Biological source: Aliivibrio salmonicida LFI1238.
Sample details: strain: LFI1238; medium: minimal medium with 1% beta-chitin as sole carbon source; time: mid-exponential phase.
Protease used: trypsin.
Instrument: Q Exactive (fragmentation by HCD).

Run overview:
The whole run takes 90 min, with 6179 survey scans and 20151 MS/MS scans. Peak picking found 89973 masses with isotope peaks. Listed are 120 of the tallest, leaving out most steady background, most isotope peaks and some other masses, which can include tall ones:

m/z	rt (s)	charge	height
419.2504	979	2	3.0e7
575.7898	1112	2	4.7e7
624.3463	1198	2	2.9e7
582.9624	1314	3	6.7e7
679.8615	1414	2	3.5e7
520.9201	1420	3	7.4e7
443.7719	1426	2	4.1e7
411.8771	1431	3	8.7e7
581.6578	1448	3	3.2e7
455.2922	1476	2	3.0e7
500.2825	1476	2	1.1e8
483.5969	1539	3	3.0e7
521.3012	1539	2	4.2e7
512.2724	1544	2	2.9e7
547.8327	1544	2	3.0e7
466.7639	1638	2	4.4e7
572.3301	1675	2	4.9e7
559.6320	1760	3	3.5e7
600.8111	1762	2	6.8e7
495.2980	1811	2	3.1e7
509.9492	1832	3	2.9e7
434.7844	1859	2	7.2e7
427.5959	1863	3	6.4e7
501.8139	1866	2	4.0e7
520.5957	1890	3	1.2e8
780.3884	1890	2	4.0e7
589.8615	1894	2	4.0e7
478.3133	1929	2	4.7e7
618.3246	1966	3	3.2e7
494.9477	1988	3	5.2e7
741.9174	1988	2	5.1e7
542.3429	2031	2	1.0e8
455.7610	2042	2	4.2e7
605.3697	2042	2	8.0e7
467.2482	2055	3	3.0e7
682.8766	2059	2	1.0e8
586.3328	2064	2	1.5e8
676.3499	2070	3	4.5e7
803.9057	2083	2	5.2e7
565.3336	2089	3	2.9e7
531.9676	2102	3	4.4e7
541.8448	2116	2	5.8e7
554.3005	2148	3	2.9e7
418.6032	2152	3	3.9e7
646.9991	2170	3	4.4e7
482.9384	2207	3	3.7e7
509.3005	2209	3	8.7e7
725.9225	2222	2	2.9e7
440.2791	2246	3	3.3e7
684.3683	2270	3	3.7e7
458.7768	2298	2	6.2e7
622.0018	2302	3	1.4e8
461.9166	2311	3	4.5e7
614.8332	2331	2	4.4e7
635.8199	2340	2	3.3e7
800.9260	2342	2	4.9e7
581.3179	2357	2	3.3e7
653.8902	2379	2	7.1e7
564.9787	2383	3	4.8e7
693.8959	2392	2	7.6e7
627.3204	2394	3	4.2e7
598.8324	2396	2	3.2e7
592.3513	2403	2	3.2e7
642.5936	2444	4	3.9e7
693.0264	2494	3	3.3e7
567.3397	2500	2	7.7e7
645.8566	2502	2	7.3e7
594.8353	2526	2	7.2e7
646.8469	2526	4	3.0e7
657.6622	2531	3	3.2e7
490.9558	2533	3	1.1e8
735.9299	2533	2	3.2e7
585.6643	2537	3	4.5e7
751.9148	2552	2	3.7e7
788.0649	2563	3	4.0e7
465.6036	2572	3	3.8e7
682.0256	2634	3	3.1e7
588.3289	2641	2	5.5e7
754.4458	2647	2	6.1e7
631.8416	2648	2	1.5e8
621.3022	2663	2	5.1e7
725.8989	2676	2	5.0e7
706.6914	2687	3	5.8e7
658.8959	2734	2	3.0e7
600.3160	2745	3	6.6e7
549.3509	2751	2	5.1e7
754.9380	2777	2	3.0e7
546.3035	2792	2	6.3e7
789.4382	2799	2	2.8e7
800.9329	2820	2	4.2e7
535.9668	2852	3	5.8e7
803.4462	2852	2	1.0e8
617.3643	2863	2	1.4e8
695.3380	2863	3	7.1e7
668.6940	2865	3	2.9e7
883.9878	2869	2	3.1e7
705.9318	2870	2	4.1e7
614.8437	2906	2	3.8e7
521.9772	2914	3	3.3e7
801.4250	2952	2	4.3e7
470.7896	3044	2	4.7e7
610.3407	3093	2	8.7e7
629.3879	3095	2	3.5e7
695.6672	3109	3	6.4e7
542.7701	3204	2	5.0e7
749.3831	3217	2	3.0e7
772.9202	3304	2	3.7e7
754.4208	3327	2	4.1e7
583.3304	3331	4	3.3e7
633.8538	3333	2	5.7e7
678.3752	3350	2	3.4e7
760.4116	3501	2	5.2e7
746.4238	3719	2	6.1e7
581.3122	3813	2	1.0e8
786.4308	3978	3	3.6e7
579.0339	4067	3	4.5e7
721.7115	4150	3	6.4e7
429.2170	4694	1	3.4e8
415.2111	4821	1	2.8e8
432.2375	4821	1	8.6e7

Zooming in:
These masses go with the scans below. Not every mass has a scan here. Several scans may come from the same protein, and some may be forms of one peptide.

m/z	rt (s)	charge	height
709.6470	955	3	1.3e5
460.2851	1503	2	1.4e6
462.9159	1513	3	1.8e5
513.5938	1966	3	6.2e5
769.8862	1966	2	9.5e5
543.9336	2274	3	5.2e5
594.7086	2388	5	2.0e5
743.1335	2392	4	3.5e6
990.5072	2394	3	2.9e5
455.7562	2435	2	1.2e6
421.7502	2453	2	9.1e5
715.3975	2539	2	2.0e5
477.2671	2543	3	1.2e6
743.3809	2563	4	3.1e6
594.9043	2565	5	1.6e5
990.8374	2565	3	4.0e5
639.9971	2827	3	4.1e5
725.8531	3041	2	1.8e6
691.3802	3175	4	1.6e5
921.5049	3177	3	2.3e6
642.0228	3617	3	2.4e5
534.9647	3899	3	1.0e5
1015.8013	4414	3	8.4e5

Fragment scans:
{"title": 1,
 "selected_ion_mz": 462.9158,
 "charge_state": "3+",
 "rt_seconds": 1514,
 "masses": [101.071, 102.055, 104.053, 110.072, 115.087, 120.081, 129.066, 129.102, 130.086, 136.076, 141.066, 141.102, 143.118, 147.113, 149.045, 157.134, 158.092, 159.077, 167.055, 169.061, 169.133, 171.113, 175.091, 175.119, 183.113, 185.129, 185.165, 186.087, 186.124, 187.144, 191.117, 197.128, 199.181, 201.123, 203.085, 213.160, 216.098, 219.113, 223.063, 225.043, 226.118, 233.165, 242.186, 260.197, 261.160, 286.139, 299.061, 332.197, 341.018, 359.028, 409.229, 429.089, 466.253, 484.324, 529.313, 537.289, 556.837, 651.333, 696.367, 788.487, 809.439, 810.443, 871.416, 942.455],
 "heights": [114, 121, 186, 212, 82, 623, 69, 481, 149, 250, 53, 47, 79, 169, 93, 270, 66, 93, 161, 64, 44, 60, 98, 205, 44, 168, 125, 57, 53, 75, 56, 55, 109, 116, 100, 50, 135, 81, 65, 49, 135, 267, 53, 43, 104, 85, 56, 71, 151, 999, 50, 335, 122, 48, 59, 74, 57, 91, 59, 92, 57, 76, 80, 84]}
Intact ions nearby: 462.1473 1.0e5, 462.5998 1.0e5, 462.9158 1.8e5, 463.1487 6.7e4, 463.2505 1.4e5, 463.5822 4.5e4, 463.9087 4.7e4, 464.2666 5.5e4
Assigned peaks: 175.119 -> y1, 409.229 -> y3, 466.253 -> y4, 537.289 -> y5, 651.333 -> y6, 871.416 -> y8, 942.455 -> y9, 261.160 -> b2, 332.197 -> b3, 158.092 -> y1-17, 233.165 -> a2, 226.118 -> AGP internal, 110.072 -> H immonium, 120.081 -> F immonium, 136.076 -> Y immonium
Putative IDs:
1) IFALAGYNAGPHR (prob. 0.99)

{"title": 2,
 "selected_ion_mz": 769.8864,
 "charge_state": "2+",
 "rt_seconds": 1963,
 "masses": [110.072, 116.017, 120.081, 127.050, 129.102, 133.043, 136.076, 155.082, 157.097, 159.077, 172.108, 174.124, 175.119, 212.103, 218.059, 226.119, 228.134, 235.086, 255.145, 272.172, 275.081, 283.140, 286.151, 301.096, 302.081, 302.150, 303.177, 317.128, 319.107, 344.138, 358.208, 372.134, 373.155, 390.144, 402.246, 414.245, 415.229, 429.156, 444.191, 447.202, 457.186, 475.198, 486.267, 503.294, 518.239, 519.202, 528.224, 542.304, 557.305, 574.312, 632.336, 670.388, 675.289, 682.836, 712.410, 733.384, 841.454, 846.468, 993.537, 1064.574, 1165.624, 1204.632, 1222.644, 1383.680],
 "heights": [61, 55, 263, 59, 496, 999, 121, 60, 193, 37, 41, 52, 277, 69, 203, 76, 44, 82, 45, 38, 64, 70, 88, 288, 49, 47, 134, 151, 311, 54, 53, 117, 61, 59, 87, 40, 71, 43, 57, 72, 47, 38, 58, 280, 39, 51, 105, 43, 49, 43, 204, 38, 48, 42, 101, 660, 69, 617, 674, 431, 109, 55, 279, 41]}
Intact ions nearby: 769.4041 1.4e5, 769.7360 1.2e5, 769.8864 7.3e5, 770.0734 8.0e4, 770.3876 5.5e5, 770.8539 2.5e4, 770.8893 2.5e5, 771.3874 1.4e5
Assigned peaks: 175.119 -> y1, 303.177 -> y2, 402.246 -> y3, 503.294 -> y4, 632.336 -> y5, 733.384 -> y6, 846.468 -> y7, 993.537 -> y8, 1064.574 -> y9, 1165.624 -> y10, 1222.644 -> y11, 157.097 -> b2, 317.128 -> b3, 475.198 -> b5, 286.151 -> y2-17, 486.267 -> y4-17, 415.229 -> y7-17^2+, 574.312 -> y10-18^2+, 1204.632 -> y11-18, 682.836 -> y12-18^2+, 457.186 -> b5-18, 528.224 -> b6-18, 675.289 -> b7-18, 129.102 -> a2, 447.202 -> a5, 159.077 -> GT internal, 218.059 -> C[Carbamidomethyl]G internal, 228.134 -> VQ internal, 301.096 -> C[Carbamidomethyl]GT-18 internal, 319.107 -> C[Carbamidomethyl]GT internal, 390.144 -> C[Carbamidomethyl]GTA internal, 120.081 -> F immonium, 133.043 -> C(cam) immonium
Putative IDs:
1) GVC[Carbamidomethyl]GTAFLTETVQR (prob. 0.99)

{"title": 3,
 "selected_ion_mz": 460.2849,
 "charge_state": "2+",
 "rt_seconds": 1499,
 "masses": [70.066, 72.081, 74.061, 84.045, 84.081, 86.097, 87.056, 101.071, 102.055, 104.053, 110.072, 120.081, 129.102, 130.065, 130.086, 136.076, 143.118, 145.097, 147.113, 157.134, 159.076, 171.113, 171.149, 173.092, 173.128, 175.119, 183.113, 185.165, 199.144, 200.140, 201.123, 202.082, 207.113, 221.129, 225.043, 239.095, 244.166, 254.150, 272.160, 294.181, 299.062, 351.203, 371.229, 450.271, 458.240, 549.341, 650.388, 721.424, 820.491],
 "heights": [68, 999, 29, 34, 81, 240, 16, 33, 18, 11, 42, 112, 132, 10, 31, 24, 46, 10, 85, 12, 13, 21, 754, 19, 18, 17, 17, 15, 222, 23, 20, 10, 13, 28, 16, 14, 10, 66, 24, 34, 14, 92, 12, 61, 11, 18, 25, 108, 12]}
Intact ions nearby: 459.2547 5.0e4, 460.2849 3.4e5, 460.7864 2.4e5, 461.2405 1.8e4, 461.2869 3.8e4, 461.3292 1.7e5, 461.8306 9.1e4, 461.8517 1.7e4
Assigned peaks: 147.113 -> y1, 294.181 -> y2, 351.203 -> y3, 450.271 -> y4, 549.341 -> y5, 650.388 -> y6, 721.424 -> y7, 820.491 -> y8, 199.144 -> b2, 371.229 -> b4, 129.102 -> y1-18, 130.086 -> y1-17, 171.149 -> a2, 143.118 -> VA-28 internal, 145.097 -> AT-28 internal, 171.113 -> VA internal, 173.092 -> AT internal, 173.128 -> TV-28 internal, 183.113 -> TV-18 internal, 201.123 -> TV internal, 254.150 -> VAT-18 internal, 272.160 -> VAT internal, 72.081 -> V immonium, 74.061 -> T immonium, 84.081 -> K-17 immonium, 120.081 -> F immonium
Putative IDs:
1) VVATVVGFK (prob. 0.99)

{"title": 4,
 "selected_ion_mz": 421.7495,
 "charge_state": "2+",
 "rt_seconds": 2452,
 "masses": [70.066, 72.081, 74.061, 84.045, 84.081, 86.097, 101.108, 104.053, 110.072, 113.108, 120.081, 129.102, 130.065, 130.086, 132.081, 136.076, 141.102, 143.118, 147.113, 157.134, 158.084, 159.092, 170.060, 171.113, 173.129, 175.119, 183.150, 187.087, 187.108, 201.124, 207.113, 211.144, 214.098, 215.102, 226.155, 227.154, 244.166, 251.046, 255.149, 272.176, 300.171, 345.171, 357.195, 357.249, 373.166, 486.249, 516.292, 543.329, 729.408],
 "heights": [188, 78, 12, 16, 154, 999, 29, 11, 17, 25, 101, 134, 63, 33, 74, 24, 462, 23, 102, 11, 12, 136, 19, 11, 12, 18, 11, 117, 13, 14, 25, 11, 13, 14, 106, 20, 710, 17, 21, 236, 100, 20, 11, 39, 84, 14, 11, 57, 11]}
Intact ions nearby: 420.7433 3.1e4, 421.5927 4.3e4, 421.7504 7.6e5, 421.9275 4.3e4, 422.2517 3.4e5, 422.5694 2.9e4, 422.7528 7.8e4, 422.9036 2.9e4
Assigned peaks: none made
Putative IDs: no peptide assigned

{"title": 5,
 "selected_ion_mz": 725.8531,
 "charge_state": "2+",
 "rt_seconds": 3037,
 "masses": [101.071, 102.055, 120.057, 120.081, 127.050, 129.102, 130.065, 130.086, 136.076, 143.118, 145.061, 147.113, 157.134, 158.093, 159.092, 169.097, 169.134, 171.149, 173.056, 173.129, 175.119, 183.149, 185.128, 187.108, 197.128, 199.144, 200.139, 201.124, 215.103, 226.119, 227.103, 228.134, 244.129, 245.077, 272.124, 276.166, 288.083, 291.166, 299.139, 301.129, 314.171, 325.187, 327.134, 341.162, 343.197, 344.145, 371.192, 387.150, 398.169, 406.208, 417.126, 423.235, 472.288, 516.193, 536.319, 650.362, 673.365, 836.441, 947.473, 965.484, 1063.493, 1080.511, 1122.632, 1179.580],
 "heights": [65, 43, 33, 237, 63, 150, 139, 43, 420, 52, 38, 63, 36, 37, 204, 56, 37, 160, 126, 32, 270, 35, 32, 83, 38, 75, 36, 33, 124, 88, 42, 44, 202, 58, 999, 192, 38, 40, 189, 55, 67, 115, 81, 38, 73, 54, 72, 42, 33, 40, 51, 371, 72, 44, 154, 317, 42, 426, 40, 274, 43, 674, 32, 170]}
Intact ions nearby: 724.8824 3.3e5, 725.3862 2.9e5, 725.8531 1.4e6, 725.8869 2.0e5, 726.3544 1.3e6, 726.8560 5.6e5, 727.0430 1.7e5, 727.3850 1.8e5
Assigned peaks: 175.119 -> y1, 276.166 -> y2, 423.235 -> y3, 536.319 -> y4, 650.362 -> y5, 836.441 -> y6, 965.484 -> y7, 1080.511 -> y8, 1179.580 -> y9, 173.056 -> b2, 272.124 -> b3, 371.192 -> b4, 158.093 -> y1-17, 406.208 -> y3-17, 947.473 -> y7-18, 1063.493 -> y8-17, 145.061 -> a2, 244.129 -> a3, 343.197 -> a4, 171.149 -> VV-28 internal, 187.108 -> DV-28 internal, 199.144 -> VV internal, 200.139 -> NI-28 internal, 215.103 -> DV internal, 228.134 -> NI internal, 245.077 -> DE internal, 301.129 -> WN internal, 314.171 -> DVV internal, 344.145 -> VDE internal, 102.055 -> E immonium, 120.081 -> F immonium, 159.092 -> W immonium
Putative IDs:
1) GDVVDEWNIFTR (prob. 0.99)

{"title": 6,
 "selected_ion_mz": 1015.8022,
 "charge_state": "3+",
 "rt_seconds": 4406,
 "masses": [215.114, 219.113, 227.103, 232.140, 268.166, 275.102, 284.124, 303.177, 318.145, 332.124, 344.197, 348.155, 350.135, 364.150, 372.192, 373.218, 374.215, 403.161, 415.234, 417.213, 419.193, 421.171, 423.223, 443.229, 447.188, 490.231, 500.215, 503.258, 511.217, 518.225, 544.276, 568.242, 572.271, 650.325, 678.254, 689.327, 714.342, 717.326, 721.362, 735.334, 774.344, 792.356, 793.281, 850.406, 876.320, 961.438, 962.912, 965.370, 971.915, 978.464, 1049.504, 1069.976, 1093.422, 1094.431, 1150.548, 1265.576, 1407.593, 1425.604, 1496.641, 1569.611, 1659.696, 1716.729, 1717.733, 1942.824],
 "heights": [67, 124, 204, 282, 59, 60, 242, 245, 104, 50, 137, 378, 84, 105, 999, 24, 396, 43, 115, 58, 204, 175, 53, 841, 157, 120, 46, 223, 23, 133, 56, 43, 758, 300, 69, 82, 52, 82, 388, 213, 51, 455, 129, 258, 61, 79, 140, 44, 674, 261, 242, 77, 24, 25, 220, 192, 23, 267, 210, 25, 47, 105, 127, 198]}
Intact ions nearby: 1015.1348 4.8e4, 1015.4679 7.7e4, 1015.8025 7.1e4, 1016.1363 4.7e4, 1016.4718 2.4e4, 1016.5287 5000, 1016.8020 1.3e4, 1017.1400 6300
Assigned peaks: none made
Putative IDs: no confident match

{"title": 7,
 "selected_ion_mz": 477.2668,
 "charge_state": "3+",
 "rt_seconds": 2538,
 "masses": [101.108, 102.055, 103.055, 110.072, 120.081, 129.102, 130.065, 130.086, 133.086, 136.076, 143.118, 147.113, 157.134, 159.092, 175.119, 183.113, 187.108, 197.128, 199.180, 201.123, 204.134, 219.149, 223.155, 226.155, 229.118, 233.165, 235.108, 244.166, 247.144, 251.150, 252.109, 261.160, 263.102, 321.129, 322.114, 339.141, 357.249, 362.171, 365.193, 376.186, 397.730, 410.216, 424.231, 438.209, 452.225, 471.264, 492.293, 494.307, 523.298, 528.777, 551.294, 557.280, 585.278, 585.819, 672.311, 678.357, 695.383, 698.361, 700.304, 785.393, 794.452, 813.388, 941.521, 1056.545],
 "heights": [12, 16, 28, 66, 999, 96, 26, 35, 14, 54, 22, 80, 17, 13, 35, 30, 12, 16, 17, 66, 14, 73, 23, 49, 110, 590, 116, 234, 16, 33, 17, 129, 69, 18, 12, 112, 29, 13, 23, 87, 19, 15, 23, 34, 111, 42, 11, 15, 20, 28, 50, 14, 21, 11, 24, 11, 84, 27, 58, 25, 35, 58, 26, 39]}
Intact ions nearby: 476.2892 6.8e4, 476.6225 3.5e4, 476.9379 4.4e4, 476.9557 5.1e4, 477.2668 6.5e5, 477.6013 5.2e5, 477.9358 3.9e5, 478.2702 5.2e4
Assigned peaks: 147.113 -> y1, 244.166 -> y2, 357.249 -> y3, 494.307 -> y4, 695.383 -> y6, 794.452 -> y7, 397.730 -> y7^2+, 941.521 -> y8, 471.264 -> y8^2+, 1056.545 -> y9, 528.777 -> y9^2+, 261.160 -> b2, 129.102 -> y1-18, 130.086 -> y1-17, 226.155 -> y2-18, 678.357 -> y6-17, 233.165 -> a2, 187.108 -> VS internal, 201.123 -> ID-28 internal, 219.149 -> FV-28 internal, 223.155 -> HI-28 internal, 229.118 -> ID internal, 235.108 -> DF-28 internal, 247.144 -> FV internal, 251.150 -> HI internal, 252.109 -> NH internal, 263.102 -> DF internal, 321.129 -> SNH-18 internal, 339.141 -> SNH internal, 362.171 -> DFV internal, 365.193 -> NHI internal, 376.186 -> FID internal, 438.209 -> VSNH internal, 452.225 -> SNHI internal, 101.108 -> K immonium, 110.072 -> H immonium, 120.081 -> F immonium
Putative IDs:
1) LFIDFVSNHIPK (prob. 0.99)

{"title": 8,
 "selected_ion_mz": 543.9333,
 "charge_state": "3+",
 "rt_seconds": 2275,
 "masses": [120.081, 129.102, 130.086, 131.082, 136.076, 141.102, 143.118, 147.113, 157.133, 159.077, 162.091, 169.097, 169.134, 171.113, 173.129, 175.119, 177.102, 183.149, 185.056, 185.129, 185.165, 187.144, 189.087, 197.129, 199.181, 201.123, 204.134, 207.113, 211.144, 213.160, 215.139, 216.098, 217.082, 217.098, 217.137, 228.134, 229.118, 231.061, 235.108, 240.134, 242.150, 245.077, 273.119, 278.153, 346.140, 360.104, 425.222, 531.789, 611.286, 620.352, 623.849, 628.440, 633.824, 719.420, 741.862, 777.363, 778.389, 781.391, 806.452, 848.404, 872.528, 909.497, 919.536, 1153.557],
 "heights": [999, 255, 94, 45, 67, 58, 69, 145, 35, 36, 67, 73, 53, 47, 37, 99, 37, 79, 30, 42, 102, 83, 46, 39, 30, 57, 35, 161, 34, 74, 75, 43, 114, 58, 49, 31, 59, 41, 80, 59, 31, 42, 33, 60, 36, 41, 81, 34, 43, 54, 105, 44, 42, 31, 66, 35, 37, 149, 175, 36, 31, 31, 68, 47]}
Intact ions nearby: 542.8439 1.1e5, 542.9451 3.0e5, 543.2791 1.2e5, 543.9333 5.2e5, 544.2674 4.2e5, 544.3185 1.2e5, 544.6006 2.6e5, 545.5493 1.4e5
Assigned peaks: 147.113 -> y1, 278.153 -> y2, 425.222 -> y3, 611.286 -> y5, 781.391 -> y7, 1153.557 -> y10, 633.824 -> y11^2+, 741.862 -> y13^2+, 235.108 -> b2, 129.102 -> y1-18, 130.086 -> y1-17, 217.098 -> b2-18, 346.140 -> b3-18, 207.113 -> a2, 143.118 -> GL-28 internal, 157.133 -> LA-28 internal, 171.113 -> GL internal, 185.129 -> LA internal, 189.087 -> SE-28 internal, 201.123 -> ID-28 internal, 217.082 -> SE internal, 229.118 -> ID internal, 242.150 -> GLA internal, 245.077 -> DE internal, 120.081 -> F immonium
Putative IDs:
1) FSEIDEKGLADFMK (prob. 0.99)
Likely co-fragmented peptide: APISVANFIR/2 at m/z 544.32, with 169.097 -> b2, 175.119 -> y1, 620.352 -> y5, 719.420 -> y6, 806.452 -> y7, 919.536 -> y8

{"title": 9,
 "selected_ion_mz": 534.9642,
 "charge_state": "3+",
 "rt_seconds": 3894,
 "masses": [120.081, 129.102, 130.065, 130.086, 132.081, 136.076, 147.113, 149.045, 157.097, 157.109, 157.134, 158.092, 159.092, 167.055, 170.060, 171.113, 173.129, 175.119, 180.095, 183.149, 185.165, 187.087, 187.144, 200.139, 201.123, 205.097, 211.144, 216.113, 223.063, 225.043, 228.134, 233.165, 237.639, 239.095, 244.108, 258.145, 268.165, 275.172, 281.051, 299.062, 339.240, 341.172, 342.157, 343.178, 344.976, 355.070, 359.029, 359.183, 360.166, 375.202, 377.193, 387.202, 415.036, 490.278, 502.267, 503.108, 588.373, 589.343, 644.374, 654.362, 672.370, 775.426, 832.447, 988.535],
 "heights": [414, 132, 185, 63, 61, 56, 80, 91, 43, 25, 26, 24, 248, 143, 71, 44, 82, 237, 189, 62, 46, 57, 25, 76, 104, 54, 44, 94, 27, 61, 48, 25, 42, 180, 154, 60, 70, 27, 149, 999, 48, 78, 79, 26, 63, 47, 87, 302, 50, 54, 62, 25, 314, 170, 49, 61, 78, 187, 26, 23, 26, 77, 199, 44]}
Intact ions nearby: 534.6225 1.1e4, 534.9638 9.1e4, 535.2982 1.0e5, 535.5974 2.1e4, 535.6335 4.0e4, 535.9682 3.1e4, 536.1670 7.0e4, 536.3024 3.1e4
Assigned peaks: none made
Putative IDs: no peptide assigned

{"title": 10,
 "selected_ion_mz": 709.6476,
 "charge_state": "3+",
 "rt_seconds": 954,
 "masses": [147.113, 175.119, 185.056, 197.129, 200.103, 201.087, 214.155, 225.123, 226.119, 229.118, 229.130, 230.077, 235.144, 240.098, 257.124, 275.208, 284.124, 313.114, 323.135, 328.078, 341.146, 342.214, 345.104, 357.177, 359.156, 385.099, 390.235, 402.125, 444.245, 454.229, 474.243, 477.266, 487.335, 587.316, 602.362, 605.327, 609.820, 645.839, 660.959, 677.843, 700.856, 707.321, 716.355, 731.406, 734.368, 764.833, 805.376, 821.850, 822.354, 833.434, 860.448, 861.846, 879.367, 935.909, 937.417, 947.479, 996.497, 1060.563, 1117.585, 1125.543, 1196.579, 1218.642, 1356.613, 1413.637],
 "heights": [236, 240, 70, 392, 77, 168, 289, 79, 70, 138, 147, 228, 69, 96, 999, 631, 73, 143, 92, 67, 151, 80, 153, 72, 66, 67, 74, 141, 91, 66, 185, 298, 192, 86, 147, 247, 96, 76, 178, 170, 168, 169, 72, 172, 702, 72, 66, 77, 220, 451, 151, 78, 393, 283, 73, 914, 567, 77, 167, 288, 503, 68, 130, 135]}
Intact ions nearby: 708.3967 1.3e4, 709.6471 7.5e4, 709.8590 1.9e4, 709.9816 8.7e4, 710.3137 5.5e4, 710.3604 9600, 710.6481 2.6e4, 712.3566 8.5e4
Assigned peaks: 147.113 -> y1, 275.208 -> y2, 390.235 -> y3, 477.266 -> y4, 605.327 -> y5, 734.368 -> y6, 833.434 -> y7, 996.497 -> y8, 1125.543 -> y9, 1196.579 -> y10, 1356.613 -> y11, 1413.637 -> y12, 707.321 -> y12^2+, 764.833 -> y13^2+, 821.850 -> y14^2+, 879.367 -> y15^2+, 935.909 -> y16^2+, 257.124 -> b3, 587.316 -> y5-18, 716.355 -> y6-18, 240.098 -> b3-17, 229.130 -> a3, 200.103 -> AQ internal, 201.087 -> AE internal, 229.118 -> ID internal, 230.077 -> DN internal, 345.104 -> DND internal, 357.177 -> QID internal, 402.125 -> DNDG internal
Putative IDs:
1) GAQIDNDGC[Carbamidomethyl]AEYVEQSDKK (prob. 0.99)

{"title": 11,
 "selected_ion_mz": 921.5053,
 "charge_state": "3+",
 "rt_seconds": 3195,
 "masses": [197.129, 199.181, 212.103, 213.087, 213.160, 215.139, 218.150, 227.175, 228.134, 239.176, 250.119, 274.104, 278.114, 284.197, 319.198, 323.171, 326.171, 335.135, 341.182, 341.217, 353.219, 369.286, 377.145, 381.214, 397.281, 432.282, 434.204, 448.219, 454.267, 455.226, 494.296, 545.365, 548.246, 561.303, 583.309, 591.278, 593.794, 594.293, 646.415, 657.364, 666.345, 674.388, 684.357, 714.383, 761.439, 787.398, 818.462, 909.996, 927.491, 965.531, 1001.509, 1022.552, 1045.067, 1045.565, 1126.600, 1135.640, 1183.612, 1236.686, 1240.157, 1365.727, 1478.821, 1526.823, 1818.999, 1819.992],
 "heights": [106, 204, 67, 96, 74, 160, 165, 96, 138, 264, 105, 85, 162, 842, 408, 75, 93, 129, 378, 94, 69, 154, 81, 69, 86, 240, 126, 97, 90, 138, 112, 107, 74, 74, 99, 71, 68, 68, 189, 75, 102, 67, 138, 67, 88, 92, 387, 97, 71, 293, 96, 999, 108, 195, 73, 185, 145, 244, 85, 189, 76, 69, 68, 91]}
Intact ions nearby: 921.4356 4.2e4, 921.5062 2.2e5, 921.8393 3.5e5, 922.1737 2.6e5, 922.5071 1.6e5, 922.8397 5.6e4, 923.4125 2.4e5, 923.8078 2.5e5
Assigned peaks: 218.150 -> y2, 319.198 -> y3, 432.282 -> y4, 545.365 -> y5, 646.415 -> y6, 761.439 -> y7, 818.462 -> y8, 965.531 -> y9, 1022.552 -> y10, 1135.640 -> y11, 1236.686 -> y12, 1365.727 -> y13, 1478.821 -> y14, 1818.999 -> y17, 909.996 -> y17^2+, 1045.067 -> y20^2+, 1126.600 -> y21^2+, 1183.612 -> y22^2+, 1240.157 -> y23^2+, 284.197 -> b3, 397.281 -> b4, 674.388 -> b6, 1526.823 -> b14, 494.296 -> b5-17, 657.364 -> b6-17, 714.383 -> b7-17, 927.491 -> b9-17, 369.286 -> a4, 197.129 -> TI-18 internal, 199.181 -> LI-28 internal, 212.103 -> NP internal, 213.087 -> PD internal, 215.139 -> TI internal, 227.175 -> LI internal, 228.134 -> IN internal, 250.119 -> NY-28 internal, 274.104 -> GDT internal, 278.114 -> NY internal, 335.135 -> NYG internal, 341.182 -> PDK internal, 341.217 -> LIN internal, 377.145 -> GFGD internal, 434.204 -> NYGV internal, 448.219 -> INYG internal, 454.267 -> PDKI internal, 455.226 -> NPDK internal, 583.309 -> PDKIE internal, 684.357 -> PDKIET internal, 1045.565 -> y20^2+ isotope, 1819.992 -> y17 isotope
Putative IDs:
1) VALINYGVNPDKIETIGFGDTLLTAK (prob. 0.99)

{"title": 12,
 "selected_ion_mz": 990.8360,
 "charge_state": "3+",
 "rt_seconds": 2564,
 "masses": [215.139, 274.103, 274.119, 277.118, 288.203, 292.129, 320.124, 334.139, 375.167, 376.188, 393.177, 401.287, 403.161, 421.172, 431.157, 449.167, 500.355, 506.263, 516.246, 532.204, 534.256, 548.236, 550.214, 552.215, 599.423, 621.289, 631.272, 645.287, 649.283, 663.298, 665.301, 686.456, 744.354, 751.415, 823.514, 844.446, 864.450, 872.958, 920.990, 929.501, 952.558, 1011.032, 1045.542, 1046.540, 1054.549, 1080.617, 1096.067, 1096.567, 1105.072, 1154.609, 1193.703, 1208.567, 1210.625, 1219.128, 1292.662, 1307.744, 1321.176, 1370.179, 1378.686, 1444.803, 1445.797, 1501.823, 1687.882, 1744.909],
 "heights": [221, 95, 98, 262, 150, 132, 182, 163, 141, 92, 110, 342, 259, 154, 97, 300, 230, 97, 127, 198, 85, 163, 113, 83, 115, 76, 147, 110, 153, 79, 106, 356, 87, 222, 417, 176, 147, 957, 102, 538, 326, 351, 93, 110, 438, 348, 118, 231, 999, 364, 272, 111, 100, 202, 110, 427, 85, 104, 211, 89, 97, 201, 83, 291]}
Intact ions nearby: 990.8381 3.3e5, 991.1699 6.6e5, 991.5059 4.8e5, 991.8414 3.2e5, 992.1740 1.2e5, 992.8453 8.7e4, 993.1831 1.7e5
Assigned peaks: 288.203 -> y2, 401.287 -> y3, 500.355 -> y4, 599.423 -> y5, 686.456 -> y6, 823.514 -> y7, 952.558 -> y8, 1080.617 -> y9, 1193.703 -> y10, 1307.744 -> y11, 1444.803 -> y12, 1501.823 -> y13, 751.415 -> y13^2+, 1687.882 -> y15, 844.446 -> y15^2+, 1744.909 -> y16, 872.958 -> y16^2+, 929.501 -> y17^2+, 1011.032 -> y18^2+, 1054.549 -> y19^2+, 1105.072 -> y20^2+, 1154.609 -> y21^2+, 1219.128 -> y22^2+, 1292.662 -> y23^2+, 1321.176 -> y24^2+, 1378.686 -> y25^2+, 215.139 -> b2, 534.256 -> b5, 663.298 -> b6, 864.450 -> y16-17^2+, 920.990 -> y17-17^2+, 1045.542 -> y19-18^2+, 1096.067 -> y20-18^2+, 1096.567 -> y20-17^2+, 1210.625 -> y22-17^2+, 1370.179 -> y25-17^2+, 516.246 -> b5-18, 645.287 -> b6-18, 744.354 -> b7-18, 506.263 -> a5, 274.103 -> TN[Deamidated]G internal, 277.118 -> FE internal, 320.124 -> N[Deamidated]GF internal, 334.139 -> GFE internal, 376.188 -> FEV internal, 421.172 -> TN[Deamidated]GF internal, 449.167 -> N[Deamidated]GFE internal, 1445.797 -> y12 isotope
Putative IDs:
1) LTN[Deamidated]GFEVTSYIGGEGHNLQEHSVVLIR (prob. 0.99)

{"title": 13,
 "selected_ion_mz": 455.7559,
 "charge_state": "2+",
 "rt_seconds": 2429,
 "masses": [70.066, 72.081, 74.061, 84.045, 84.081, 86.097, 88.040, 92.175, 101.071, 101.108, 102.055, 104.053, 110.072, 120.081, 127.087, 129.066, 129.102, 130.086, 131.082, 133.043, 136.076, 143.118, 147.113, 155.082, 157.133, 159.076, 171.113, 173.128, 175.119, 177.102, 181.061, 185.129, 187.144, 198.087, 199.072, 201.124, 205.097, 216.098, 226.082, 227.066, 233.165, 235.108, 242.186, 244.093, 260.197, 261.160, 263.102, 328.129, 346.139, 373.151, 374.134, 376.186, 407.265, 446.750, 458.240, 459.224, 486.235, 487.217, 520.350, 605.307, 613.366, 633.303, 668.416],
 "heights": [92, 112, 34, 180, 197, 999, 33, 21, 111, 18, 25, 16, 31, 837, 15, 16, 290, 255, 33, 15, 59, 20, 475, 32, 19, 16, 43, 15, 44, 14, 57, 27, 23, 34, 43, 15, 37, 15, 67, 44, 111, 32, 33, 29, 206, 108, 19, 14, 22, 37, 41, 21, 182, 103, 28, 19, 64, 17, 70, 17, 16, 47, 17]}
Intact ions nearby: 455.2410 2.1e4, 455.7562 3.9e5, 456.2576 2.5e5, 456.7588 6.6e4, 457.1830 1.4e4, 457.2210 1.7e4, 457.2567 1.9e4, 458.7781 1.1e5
Assigned peaks: 147.113 -> y1, 260.197 -> y2, 407.265 -> y3, 520.350 -> y4, 244.093 -> b2, 129.102 -> y1-18, 130.086 -> y1-17, 242.186 -> y2-18, 226.082 -> b2-18, 227.066 -> b2-17, 373.151 -> b3-18, 374.134 -> b3-17, 486.235 -> b4-18, 487.217 -> b4-17, 633.303 -> b5-18, 101.071 -> a1, 216.098 -> a2, 446.750 -> prec-18^2+, 233.165 -> FL-28 internal, 235.108 -> DF-28 internal, 261.160 -> FL internal, 263.102 -> DF internal, 376.186 -> DFL internal, 84.045 -> Q-17 immonium, 84.081 -> K-17 immonium, 86.097 -> L/I immonium, 88.040 -> D immonium, 101.108 -> K immonium, 120.081 -> F immonium
Putative IDs:
1) QDFLFLK (prob. 0.99)

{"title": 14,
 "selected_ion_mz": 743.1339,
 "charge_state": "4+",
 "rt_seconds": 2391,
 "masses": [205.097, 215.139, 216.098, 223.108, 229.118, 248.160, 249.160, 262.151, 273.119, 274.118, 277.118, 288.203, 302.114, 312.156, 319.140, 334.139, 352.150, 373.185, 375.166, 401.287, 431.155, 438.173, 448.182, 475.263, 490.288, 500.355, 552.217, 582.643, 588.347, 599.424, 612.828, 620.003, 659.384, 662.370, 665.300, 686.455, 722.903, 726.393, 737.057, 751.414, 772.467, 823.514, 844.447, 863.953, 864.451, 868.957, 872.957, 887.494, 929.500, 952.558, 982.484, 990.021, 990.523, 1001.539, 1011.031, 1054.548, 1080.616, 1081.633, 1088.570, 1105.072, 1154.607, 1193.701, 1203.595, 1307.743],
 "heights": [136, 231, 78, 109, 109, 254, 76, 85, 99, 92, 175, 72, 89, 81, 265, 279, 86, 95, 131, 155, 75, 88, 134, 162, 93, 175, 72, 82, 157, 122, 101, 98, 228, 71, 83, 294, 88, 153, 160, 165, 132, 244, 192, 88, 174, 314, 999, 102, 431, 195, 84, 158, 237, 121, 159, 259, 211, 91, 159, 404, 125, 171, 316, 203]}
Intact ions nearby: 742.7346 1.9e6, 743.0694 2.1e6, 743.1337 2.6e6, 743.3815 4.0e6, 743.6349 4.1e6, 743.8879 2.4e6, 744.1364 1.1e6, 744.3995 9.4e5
Against scan 12, this peptide measures about 0.98 Da lighter. Recurring here: scan 12's y13^2+, y15^2+, y16^2+, y17^2+, y18^2+, y19^2+, y20^2+ and y21^2+.
Assigned peaks: 288.203 -> y2, 401.287 -> y3, 500.355 -> y4, 599.424 -> y5, 686.455 -> y6, 823.514 -> y7, 952.558 -> y8, 1080.616 -> y9, 1193.701 -> y10, 1307.743 -> y11, 722.903 -> y12^2+, 751.414 -> y13^2+, 844.447 -> y15^2+, 872.957 -> y16^2+, 929.500 -> y17^2+, 620.003 -> y17^3+, 1011.031 -> y18^2+, 1054.548 -> y19^2+, 1105.072 -> y20^2+, 737.057 -> y20^3+, 1154.607 -> y21^2+, 215.139 -> b2, 588.347 -> y10-18^2+, 863.953 -> y16-18^2+, 864.451 -> y16-17^2+, 312.156 -> b3-17, 205.097 -> GF internal, 216.098 -> TN internal, 229.118 -> EV internal, 273.119 -> TNG internal, 277.118 -> FE internal, 319.140 -> NGF internal, 334.139 -> GFE internal, 352.150 -> TSY internal, 438.173 -> EGHN internal, 448.182 -> NGFE internal
Putative IDs:
1) LTNGFEVTSYIGGEGHNLQEHSVVLIR (prob. 0.99)

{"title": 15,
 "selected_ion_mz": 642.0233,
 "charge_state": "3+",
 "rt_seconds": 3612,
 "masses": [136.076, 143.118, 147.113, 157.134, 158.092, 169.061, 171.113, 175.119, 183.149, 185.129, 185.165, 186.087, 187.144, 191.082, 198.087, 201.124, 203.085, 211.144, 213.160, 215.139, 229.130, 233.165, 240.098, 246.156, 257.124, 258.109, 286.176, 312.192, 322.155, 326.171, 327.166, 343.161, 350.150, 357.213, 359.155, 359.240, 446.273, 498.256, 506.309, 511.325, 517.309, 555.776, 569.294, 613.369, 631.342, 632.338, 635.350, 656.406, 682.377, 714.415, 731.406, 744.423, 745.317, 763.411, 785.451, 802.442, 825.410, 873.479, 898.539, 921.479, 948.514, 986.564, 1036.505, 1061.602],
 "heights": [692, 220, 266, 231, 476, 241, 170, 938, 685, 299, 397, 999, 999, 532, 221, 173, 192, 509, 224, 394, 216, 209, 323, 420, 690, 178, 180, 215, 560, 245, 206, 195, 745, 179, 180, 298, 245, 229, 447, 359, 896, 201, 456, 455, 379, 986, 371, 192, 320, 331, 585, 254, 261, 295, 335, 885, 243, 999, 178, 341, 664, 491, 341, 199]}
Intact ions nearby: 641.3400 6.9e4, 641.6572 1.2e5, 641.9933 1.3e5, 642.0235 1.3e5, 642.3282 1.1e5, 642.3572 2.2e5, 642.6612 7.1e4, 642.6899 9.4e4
Assigned peaks: none made
Putative IDs: none found
Seems to contain ions of: YWLVDPLDGTQEFIAR/3 at m/z 641.66, with 175.119 -> y1, 246.156 -> y2, 350.150 -> b2, 359.240 -> y3, 506.309 -> y4, 635.350 -> y5, 763.411 -> y6, 921.479 -> y8, 1036.505 -> y9

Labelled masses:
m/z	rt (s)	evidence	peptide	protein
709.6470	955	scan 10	GAQIDNDGC[Carbamidomethyl]AEYVEQSDKK	Outer membrane protein OmpA family (B6EQ10)
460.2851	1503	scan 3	VVATVVGFK	Outer membrane protein OmpA family (B6EQ10)
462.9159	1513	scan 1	IFALAGYNAGPHR	slt
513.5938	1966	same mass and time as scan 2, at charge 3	GVC[Carbamidomethyl]GTAFLTETVQR	GAF domain-containing protein (B6ELC4)
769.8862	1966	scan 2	GVC[Carbamidomethyl]GTAFLTETVQR	GAF domain-containing protein (B6ELC4)
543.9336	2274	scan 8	FSEIDEKGLADFMK	GAF domain-containing protein (B6ELC4)
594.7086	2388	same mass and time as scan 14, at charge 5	LTNGFEVTSYIGGEGHNLQEHSVVLIR	rpsL
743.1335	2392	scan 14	LTNGFEVTSYIGGEGHNLQEHSVVLIR	rpsL
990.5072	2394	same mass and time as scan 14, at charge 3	LTNGFEVTSYIGGEGHNLQEHSVVLIR	rpsL
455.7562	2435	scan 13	QDFLFLK	Aminopyrimidine aminohydrolase (B6ERB3)
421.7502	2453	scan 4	unlabelled	-
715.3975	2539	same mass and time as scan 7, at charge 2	LFIDFVSNHIPK	aphB
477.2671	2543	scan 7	LFIDFVSNHIPK	aphB
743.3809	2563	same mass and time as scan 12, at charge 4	LTN[Deamidated]GFEVTSYIGGEGHNLQEHSVVLIR	rpsL
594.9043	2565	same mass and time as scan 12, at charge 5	LTN[Deamidated]GFEVTSYIGGEGHNLQEHSVVLIR	rpsL
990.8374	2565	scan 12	LTN[Deamidated]GFEVTSYIGGEGHNLQEHSVVLIR	rpsL
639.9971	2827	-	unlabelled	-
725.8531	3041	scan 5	GDVVDEWNIFTR	Outer membrane protein OmpA family (B6EQ10)
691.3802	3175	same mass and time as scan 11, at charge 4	VALINYGVNPDKIETIGFGDTLLTAK	Outer membrane protein OmpA family (B6EQ10)
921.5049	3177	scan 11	VALINYGVNPDKIETIGFGDTLLTAK	Outer membrane protein OmpA family (B6EQ10)
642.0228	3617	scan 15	unlabelled	-
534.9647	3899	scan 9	unlabelled	-
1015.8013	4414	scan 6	unlabelled	-

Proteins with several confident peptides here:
- Scans 2 and 8: 2 peptides of GAF domain-containing protein (VSAL_I1542, B6ELC4). These scans cover residues 73-86 and 131-144 of its 150 residues.
- Scans 3, 5, 10 and 11: 4 peptides of Outer membrane protein OmpA family (VSAL_II0018, B6EQ10). These scans cover residues 58-76, 140-165 and 178-198 of its 201 residues.